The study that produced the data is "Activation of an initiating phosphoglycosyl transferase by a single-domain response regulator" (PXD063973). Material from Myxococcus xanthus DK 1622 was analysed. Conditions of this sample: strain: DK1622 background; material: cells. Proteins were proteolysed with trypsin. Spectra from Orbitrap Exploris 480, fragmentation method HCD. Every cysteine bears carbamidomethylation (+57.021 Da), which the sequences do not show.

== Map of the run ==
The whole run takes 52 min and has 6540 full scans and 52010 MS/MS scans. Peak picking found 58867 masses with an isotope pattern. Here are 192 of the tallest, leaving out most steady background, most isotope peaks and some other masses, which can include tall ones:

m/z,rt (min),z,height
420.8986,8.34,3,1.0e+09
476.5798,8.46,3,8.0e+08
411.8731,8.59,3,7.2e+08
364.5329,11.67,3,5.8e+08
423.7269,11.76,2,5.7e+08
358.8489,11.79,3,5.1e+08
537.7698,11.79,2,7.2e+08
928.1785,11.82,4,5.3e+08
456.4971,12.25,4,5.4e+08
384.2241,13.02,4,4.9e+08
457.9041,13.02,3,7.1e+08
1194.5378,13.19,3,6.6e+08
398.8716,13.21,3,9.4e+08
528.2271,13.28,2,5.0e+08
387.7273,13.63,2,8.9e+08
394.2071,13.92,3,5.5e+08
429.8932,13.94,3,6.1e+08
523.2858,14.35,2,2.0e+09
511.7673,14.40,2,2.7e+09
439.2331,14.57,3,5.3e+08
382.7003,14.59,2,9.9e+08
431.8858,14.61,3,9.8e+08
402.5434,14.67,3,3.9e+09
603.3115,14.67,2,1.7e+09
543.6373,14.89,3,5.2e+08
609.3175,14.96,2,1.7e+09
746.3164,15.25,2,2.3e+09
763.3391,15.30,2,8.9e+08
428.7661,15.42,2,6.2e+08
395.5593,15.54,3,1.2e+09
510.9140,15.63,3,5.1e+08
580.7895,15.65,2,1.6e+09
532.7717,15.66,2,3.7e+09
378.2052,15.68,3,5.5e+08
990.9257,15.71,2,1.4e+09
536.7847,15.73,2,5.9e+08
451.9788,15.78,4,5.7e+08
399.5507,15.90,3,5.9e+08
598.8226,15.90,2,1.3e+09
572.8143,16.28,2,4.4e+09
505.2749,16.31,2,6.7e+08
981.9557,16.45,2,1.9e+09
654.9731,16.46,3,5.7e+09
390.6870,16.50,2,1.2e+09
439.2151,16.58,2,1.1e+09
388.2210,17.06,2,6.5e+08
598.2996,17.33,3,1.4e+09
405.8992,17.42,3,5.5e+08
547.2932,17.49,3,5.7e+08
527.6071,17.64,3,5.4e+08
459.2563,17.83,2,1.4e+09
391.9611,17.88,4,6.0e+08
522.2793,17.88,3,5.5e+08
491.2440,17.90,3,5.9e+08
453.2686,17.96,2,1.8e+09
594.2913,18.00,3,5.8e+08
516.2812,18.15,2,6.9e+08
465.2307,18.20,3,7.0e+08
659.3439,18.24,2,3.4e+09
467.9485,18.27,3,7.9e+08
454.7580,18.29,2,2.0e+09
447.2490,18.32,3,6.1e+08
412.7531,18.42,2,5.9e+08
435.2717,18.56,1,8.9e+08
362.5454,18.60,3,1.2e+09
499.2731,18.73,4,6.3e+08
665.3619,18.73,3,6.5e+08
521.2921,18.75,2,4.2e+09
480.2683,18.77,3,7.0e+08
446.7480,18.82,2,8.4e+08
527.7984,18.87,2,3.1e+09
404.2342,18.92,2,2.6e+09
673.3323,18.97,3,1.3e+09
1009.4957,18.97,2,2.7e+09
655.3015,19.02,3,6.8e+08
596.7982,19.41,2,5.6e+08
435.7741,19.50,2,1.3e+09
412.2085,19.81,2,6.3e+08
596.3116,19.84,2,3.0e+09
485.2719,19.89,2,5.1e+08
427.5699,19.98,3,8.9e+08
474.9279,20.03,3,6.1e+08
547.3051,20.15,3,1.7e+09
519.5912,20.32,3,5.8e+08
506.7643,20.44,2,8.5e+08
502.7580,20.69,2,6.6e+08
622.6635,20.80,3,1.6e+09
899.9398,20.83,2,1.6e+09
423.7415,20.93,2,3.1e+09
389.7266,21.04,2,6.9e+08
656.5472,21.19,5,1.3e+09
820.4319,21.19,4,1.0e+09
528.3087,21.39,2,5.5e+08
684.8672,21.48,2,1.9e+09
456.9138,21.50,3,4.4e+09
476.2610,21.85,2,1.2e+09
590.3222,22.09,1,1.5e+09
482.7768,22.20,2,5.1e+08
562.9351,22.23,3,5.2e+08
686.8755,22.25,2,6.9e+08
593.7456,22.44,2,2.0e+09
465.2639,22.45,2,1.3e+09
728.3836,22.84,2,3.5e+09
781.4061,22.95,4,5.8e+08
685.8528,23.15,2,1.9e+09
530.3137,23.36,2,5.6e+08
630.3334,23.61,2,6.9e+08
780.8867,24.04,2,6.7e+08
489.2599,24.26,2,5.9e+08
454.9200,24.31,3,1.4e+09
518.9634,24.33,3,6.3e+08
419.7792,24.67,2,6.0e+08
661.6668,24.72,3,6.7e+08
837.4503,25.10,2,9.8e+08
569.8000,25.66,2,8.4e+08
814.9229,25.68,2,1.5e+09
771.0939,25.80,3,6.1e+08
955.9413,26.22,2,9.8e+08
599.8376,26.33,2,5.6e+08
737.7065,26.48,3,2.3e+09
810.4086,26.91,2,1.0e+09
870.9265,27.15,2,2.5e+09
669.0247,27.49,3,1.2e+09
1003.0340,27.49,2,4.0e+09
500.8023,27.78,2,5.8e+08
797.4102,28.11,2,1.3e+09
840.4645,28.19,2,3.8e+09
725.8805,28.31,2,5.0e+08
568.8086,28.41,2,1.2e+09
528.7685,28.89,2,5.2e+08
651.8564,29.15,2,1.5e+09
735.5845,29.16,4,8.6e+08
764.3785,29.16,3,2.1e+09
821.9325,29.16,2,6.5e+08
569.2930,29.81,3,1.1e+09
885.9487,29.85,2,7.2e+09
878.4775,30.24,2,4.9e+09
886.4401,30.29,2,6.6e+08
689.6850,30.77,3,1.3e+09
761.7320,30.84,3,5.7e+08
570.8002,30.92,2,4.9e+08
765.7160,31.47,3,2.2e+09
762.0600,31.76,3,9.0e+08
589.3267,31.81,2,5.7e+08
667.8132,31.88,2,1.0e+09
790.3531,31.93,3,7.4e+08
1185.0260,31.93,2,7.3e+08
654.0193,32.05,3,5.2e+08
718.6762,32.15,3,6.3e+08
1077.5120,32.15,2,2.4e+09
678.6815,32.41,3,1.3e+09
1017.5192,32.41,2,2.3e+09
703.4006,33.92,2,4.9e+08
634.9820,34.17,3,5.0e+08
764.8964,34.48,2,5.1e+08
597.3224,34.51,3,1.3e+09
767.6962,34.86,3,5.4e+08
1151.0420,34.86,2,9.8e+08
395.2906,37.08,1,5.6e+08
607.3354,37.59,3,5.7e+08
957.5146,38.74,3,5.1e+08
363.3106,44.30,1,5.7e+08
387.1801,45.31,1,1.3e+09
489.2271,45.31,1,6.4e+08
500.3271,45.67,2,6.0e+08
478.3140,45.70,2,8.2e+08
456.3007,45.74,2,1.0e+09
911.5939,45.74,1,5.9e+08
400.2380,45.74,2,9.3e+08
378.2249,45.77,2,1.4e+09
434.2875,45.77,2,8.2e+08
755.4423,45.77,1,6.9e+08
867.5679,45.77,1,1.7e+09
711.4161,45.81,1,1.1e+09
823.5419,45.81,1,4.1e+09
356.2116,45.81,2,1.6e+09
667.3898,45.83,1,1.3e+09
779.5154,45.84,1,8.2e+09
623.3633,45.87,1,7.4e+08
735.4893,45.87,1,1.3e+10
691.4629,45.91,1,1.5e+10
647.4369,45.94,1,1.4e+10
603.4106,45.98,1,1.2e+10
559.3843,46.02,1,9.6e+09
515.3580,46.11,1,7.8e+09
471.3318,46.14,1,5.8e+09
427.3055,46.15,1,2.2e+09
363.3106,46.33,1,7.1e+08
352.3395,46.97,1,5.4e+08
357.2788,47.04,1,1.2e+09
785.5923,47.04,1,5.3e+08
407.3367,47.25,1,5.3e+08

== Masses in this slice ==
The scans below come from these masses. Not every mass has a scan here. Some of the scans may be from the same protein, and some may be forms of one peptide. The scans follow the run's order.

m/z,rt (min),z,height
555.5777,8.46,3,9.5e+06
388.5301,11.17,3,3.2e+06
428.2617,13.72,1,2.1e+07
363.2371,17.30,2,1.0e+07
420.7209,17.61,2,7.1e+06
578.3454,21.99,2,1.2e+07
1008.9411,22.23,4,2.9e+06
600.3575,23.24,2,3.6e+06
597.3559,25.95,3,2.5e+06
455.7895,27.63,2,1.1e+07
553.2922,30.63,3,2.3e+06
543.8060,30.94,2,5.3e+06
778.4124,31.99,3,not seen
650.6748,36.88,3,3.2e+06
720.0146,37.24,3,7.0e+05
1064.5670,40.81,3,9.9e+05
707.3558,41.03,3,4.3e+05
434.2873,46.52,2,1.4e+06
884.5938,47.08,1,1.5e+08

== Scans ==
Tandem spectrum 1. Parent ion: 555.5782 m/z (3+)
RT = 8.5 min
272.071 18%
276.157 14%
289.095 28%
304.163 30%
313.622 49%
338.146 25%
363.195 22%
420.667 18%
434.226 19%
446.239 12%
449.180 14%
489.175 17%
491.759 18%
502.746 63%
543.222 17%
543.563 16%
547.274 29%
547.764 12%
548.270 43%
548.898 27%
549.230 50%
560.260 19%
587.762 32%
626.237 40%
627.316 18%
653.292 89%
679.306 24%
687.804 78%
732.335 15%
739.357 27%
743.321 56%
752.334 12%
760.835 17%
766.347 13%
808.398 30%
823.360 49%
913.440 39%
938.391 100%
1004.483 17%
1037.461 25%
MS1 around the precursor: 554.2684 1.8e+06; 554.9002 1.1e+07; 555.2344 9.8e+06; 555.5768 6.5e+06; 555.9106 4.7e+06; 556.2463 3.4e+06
Best candidate: SGGSAGEDPDSMKSPSR
Estimated confidence: 85%
Annotated peaks: 446.239 [y4+] | 502.746 [y9++] | 560.260 [y10++] | 653.292 [y12++] | 732.335 [y14++] | 752.334 [y15-NH3++] | 760.835 [y15++] | 1004.483 [y9+]
Apparently also in the isolation window: CQAEHVDGSMNASEK, 3+, precursor 554.90. Ions: 276.157 [y2+] | 289.095 [b2+] | 434.226 [y4+] | 489.175 [b4+] | 548.270 [y5+] | 626.237 [b5+] | 679.306 [y6+] | 766.347 [y7+] | 823.360 [y8+] | 938.391 [y9+] | 1037.461 [y10+]

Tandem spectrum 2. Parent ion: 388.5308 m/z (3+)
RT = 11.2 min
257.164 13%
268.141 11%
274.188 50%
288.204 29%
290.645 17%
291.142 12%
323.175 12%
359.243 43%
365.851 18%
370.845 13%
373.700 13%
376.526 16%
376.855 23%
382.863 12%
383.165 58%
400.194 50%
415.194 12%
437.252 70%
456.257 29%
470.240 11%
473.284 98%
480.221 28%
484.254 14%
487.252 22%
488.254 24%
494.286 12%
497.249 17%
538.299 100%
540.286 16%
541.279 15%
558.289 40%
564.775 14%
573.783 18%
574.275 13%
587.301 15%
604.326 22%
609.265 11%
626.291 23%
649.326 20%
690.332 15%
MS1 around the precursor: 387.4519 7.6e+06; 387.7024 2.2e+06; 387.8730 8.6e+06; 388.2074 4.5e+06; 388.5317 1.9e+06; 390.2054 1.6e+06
Best candidate: QRDPETYVR
Estimated confidence: 99%
Annotated peaks: 257.164 [y2-NH3+] | 268.141 [b2-NH3+] | 274.188 [y2+] | 373.700 [y6-H2O++] | 383.165 [b3-NH3+] | 400.194 [b3+] | 437.252 [y3+] | 480.221 [b4-NH3+] | 497.249 [b4+] | 538.299 [y4+] | 609.265 [b5-NH3+] | 626.291 [b5+] | 649.326 [y5-H2O+]
Apparently also in the isolation window: KTQEAMNAIR, 3+, precursor 387.87. Ions: 288.204 [y2+] | 359.243 [y3+] | 473.284 [y4+] | 487.252 [b4+] | 558.289 [b5+] | 604.326 [y5+]

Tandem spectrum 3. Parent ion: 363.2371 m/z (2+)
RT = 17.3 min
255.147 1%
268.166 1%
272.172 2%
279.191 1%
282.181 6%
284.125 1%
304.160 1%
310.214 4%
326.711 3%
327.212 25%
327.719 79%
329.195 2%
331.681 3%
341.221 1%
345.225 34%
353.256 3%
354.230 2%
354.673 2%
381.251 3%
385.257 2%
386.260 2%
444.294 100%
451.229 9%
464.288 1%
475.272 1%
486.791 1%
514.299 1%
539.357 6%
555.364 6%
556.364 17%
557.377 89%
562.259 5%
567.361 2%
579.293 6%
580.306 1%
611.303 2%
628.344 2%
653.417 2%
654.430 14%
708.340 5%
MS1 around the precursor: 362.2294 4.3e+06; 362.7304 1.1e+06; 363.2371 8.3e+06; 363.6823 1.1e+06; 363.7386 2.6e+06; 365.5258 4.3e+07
Best candidate: APIVIGR
Estimated confidence: 65%
Annotated peaks: 279.191 [y5++] | 282.181 [b3+] | 310.214 [internal-PIV] | 327.212 [y3-H2O+] | 327.719 [y6++] | 345.225 [y3+] | 353.256 [a4+] | 354.230 [parent-H2O++] | 381.251 [b4+] | 444.294 [y4+] | 557.377 [y5+] | 654.430 [y6+]

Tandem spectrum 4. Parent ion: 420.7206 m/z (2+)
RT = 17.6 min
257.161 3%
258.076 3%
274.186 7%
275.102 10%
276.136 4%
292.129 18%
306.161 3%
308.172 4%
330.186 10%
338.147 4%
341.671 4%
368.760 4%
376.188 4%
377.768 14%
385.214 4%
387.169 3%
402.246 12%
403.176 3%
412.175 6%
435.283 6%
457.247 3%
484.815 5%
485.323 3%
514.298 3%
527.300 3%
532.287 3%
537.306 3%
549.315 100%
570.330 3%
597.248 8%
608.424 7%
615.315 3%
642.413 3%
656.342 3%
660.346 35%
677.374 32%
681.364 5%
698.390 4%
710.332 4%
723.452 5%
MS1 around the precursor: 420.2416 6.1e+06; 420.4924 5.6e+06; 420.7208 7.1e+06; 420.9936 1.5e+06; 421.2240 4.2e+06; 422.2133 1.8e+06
Best candidate: unassigned

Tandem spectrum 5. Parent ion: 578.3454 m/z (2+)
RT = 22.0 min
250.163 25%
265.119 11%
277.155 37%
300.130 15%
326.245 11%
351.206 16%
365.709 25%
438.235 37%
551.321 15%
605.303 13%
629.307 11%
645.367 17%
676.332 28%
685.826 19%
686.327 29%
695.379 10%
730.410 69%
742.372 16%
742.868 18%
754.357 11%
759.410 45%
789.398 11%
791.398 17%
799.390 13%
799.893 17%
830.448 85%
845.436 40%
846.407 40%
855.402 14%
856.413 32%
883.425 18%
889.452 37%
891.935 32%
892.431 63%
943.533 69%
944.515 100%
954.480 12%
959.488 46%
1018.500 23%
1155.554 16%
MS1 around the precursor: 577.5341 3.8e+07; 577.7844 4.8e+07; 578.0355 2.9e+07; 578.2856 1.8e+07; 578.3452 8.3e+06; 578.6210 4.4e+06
Best candidate: VLIANSNLVGR
Estimated confidence: 90%
Annotated peaks: 326.245 [b3+] | 645.367 [y6+] | 695.379 [b7-NH3+] | 759.410 [y7+] | 830.448 [y8+] | 943.533 [y9+]
Apparently also in the isolation window: IYTFANNINTHEGGSHLSGFK, 4+, precursor 577.53. Ions: 277.155 [b2+] | 438.235 [y4+] | 551.321 [y5+] | 889.452 [y9+] | 1018.500 [y10+] | 1155.554 [y11+]

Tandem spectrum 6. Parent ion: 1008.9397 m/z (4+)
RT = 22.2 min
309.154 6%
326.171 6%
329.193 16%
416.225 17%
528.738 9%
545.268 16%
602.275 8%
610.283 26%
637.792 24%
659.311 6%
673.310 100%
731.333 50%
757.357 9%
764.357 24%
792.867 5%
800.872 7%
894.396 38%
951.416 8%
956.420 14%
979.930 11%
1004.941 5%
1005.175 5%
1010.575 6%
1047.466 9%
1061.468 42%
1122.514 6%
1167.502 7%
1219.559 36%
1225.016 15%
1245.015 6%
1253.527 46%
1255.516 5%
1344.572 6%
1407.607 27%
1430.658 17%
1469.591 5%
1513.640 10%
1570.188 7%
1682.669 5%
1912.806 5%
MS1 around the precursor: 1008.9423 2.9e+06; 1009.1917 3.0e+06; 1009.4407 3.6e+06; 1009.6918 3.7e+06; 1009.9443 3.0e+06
Best candidate: RRPASEDEDFAAPASGEDGYPDDGPPNPDLYGEESPGR
Estimated confidence: 99%
Annotated peaks: 309.154 [internal-PPN] | 326.171 [internal-PDL] | 329.193 [y3+] | 416.225 [y4+] | 528.738 [b9++] | 545.268 [y5+] | 602.275 [b10++] | 610.283 [y11++] | 637.792 [b11++] | 673.310 [b12++] | 731.333 [y7+] | 757.357 [b14++] | 764.357 [y14++] | 792.867 [y15++] | 800.872 [b15++] | 894.396 [y8+] | 951.416 [b18++] | 956.420 [y18++] | 979.930 [b19++] | 1061.468 [b20++] | 1122.514 [y10+] | 1167.502 [b22++] | 1219.559 [y11+] | 1225.016 [b23++] | 1245.015 [b24-NH3++] | 1253.527 [b24++] | 1344.572 [y26++] | 1407.607 [b27++] | 1430.658 [y13+] | 1513.640 [b29++] | 1570.188 [b30++]

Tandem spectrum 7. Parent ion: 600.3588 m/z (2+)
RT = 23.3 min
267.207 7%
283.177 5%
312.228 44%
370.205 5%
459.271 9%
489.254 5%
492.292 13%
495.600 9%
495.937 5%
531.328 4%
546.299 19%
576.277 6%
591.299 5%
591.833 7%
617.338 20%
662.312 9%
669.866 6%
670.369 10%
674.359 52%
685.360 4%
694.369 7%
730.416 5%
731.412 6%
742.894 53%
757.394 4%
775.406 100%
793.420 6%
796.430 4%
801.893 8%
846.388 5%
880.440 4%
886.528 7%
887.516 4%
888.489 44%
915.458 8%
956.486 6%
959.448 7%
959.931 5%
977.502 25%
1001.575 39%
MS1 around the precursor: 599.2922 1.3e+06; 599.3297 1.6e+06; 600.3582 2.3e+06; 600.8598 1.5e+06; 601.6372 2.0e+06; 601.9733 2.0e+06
Best candidate: VVLITGASGGIGR
Estimated confidence: 99%
Annotated peaks: 312.228 [b3+] | 459.271 [y5+] | 546.299 [y6+] | 617.338 [y7+] | 674.359 [y8+] | 757.394 [y9-H2O+] | 775.406 [y9+] | 888.489 [y10+] | 1001.575 [y11+]

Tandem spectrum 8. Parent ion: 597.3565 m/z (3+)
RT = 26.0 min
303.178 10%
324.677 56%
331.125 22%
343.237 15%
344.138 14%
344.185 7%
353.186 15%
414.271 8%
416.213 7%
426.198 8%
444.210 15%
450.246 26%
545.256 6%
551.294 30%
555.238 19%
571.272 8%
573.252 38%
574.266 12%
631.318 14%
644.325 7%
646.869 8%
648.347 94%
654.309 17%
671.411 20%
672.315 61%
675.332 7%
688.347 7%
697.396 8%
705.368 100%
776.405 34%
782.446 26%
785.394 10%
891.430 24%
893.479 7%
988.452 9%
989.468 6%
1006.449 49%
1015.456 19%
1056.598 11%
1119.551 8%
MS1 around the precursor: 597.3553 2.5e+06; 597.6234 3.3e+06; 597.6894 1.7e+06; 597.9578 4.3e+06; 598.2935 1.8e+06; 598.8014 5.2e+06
Best candidate: ILAVTHVSNALGTVAPVK
Estimated confidence: 90%
Annotated peaks: 343.237 [y3+] | 414.271 [y4+] | 646.869 [y13++] | 671.411 [y7+] | 697.396 [y14++] | 782.446 [y16++] | 1056.598 [y11+]
Apparently also in the isolation window: TGGDLEVIDDAGPTFQR, 3+, precursor 597.62. Ions: 303.178 [y2+] | 331.125 [b4+] | 444.210 [b5+] | 450.246 [y3+] | 551.294 [y4+] | 573.252 [b6+] | 648.347 [y5+] | 672.315 [b7+] | 705.368 [y6+] | 776.405 [y7+] | 891.430 [y8+] | 1015.456 [b10+]

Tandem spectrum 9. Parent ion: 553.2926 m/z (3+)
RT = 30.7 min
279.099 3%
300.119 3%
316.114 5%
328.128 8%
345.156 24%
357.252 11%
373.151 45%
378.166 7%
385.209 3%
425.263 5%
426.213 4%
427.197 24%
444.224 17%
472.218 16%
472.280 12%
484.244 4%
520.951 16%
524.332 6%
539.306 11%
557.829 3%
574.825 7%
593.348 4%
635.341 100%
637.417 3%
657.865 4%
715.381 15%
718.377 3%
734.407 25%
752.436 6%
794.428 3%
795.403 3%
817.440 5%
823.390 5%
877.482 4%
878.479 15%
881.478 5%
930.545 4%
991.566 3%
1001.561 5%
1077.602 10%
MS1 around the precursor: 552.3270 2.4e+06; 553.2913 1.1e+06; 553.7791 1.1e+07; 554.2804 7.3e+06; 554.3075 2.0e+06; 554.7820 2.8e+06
Best candidate: DLDEALALVKDAQEK
Estimated confidence: 90%
Annotated peaks: 557.829 [y10++] | 593.348 [y11++] | 657.865 [y12++] | 715.381 [y13++] | 718.377 [y6+] | 817.440 [y7+] | 1001.561 [y9+]
Apparently also in the isolation window: VPSDIAPDLDLVHLR, 3+, precursor 553.97. Ions: 425.263 [y3+] | 524.332 [y4+] | 637.417 [y5+] | 1077.602 [y9+]

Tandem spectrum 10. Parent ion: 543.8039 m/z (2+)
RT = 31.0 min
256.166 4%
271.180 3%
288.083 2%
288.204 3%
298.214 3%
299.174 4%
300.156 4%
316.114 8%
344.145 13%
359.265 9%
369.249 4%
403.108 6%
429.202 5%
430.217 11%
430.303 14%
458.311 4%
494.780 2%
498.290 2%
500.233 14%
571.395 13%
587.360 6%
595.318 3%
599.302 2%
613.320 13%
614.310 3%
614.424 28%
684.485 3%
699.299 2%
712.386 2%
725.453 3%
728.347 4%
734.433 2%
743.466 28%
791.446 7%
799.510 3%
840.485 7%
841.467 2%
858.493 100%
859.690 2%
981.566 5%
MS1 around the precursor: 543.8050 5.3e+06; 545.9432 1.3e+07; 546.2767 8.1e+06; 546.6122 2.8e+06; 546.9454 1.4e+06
Best candidate: DLDEALALVK
Estimated confidence: 99%
Annotated peaks: 256.166 [internal-ALA] | 298.214 [internal-LAL] | 316.114 [internal-DEA] | 344.145 [b3+] | 359.265 [y3+] | 369.249 [internal-ALAL] | 430.303 [y4+] | 614.424 [y6+] | 725.453 [y7-H2O+] | 728.347 [b7+] | 743.466 [y7+] | 840.485 [y8-H2O+] | 841.467 [y8-NH3+] | 858.493 [y8+]
Apparently also in the isolation window: DGDDILAVIR, 2+, precursor 543.79. Ions: 288.083 [b3+] | 288.204 [y2+] | 403.108 [b4+] | 458.311 [y4+] | 571.395 [y5+]

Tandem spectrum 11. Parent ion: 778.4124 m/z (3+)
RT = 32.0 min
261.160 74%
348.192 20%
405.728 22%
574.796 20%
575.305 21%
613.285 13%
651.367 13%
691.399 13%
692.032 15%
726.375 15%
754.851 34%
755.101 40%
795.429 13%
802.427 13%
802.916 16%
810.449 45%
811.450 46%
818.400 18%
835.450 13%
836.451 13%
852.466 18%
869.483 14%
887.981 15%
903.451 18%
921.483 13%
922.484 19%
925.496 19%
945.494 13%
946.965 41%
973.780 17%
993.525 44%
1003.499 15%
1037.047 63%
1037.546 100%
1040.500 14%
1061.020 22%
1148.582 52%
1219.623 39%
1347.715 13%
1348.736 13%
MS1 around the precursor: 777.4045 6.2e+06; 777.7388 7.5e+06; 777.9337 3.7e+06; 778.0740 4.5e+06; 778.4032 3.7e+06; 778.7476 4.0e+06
Best candidate: FLSPDAIELKAPAEYEVALEK
Estimated confidence: 90%
Annotated peaks: 261.160 [b2+] | 348.192 [b3+] | 574.796 [y10++] | 726.375 [b7-H2O+] | 795.429 [y14++] | 993.525 [y18++] | 1037.047 [y19++] | 1037.546 [y19++ isotope] | 1148.582 [y10+] | 1219.623 [y11+] | 1347.715 [y12+]

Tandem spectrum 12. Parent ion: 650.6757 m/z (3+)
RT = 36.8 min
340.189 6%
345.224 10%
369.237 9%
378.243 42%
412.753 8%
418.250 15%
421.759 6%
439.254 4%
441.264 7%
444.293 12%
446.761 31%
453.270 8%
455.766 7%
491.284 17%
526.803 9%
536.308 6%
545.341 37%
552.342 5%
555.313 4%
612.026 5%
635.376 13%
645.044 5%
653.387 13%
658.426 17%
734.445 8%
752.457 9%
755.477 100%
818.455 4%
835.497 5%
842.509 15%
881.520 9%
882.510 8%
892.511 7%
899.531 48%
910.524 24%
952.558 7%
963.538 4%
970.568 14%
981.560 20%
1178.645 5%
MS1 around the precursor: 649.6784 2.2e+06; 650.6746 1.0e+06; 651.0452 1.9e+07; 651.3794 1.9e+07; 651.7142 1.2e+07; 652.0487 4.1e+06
Best candidate: AGGEPDAVALAIAEHYLPR
Estimated confidence: 60%
Annotated peaks: 818.455 [y15++]
Apparently also in the isolation window: VPLELTVTGAAGSPLTVLGR, 3+, precursor 651.05. Ions: 345.224 [y3+] | 439.254 [b4+] | 444.293 [y4+] | 545.341 [y5+] | 552.342 [b5+] | 653.387 [b6+] | 658.426 [y6+] | 752.457 [b7+] | 755.477 [y7+] | 842.509 [y8+] | 899.531 [y9+] | 910.524 [b9+] | 970.568 [y10+] | 981.560 [b10+]

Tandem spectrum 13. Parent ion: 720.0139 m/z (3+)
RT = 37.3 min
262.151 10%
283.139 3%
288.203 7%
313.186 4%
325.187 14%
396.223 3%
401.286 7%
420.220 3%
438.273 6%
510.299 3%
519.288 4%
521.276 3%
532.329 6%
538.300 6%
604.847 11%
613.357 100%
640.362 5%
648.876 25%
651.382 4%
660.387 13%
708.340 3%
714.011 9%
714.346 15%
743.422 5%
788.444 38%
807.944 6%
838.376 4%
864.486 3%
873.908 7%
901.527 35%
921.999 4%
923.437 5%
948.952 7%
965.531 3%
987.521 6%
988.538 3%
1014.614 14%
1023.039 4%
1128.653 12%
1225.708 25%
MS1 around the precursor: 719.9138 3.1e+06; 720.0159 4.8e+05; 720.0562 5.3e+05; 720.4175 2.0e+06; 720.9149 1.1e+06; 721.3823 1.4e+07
Best candidate: none found
Some peaks fit a peptide that may have been co-isolated: AAAPNLLQQMLLR, 2+, precursor 719.91. Ions: 288.203 [y2+] | 401.286 [y3+] | 532.329 [y4+] | 538.300 [b6+] | 651.382 [b7+] | 660.387 [y5+] | 788.444 [y6+] | 901.527 [y7+] | 1014.614 [y8+] | 1128.653 [y9+] | 1225.708 [y10+]

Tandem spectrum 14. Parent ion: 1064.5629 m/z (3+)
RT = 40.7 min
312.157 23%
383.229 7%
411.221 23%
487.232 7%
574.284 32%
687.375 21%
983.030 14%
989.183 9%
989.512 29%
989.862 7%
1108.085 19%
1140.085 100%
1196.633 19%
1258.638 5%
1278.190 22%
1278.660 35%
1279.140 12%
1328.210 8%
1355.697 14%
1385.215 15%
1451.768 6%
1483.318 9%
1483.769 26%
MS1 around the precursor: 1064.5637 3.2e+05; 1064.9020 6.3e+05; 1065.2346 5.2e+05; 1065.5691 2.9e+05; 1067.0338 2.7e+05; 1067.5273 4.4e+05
Best candidate: unassigned

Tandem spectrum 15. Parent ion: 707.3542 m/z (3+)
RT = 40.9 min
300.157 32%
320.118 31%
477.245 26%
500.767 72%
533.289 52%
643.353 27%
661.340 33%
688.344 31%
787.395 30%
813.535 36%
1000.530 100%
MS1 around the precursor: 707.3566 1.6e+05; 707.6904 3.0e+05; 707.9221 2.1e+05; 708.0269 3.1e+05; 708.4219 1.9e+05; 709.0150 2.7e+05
Best candidate: ADLVTGMVGEFPELQGIMGR
Estimated confidence: 90%
Annotated peaks: 300.157 [b3+] | 500.767 [y9++] | 533.289 [y5+] | 661.340 [y6+] | 688.344 [b7+] | 787.395 [b8+] | 1000.530 [y9+]

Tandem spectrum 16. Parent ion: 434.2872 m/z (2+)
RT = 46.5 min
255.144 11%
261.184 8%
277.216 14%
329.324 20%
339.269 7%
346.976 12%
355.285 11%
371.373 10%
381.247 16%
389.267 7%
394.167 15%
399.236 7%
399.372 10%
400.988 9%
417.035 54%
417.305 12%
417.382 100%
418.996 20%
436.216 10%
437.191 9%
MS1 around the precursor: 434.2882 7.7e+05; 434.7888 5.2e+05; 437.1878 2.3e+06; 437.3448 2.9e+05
Best candidate: none found

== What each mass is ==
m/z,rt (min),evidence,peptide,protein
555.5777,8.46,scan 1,SGGSAGEDPDSMKSPSR,FHA domain/tetratricopeptide repeat protein (Q1D9D4)
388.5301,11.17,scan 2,QRDPETYVR,hutU
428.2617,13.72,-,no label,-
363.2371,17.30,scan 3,APIVIGR (uncertain),"hutU, if the peptide is right"
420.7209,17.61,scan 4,no label,-
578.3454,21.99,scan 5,VLIANSNLVGR,hutU
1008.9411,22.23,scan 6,RRPASEDEDFAAPASGEDGYPDDGPPNPDLYGEESPGR,FHA domain/tetratricopeptide repeat protein (Q1D9D4)
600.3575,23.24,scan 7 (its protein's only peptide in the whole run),VVLITGASGGIGR,"Oxidoreductase, short-chain dehydrogenase/reductase family (Q1DAW1) (rests on one peptide)"
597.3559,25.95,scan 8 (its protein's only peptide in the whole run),ILAVTHVSNALGTVAPVK,sufS (rests on one peptide)
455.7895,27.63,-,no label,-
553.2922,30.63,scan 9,DLDEALALVKDAQEK,hutU
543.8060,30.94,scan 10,DLDEALALVK,hutU
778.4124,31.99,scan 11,FLSPDAIELKAPAEYEVALEK,glyS
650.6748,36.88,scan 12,AGGEPDAVALAIAEHYLPR (uncertain),"glyS, if the peptide is right"
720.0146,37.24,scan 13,no label,-
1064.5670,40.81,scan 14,no label,-
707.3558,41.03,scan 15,ADLVTGMVGEFPELQGIMGR,glyS
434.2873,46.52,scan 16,no label,-
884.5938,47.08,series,"likely a PEG-type polymer or detergent, in a series 44.026 Da apart in neutral mass",-

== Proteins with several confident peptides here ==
- Scans 1 and 6: 2 peptides of FHA domain/tetratricopeptide repeat protein (MXAN_2520, Q1D9D4). These scans cover residues 16-70 of its 704 residues.
- Scans 2, 5, 9 and 10: 4 peptides of Urocanate hydratase (hutU, Q1D4A7). These scans cover residues 94-104, 212-226 and 283-291 of its 551 residues. Scan 3 may belong here too.
- Scans 11 and 15: 2 peptides of Glycine--tRNA ligase beta subunit (glyS, Q1D7R9). These scans cover residues 190-210 and 395-414 of its 703 residues. Scan 12 may belong here too.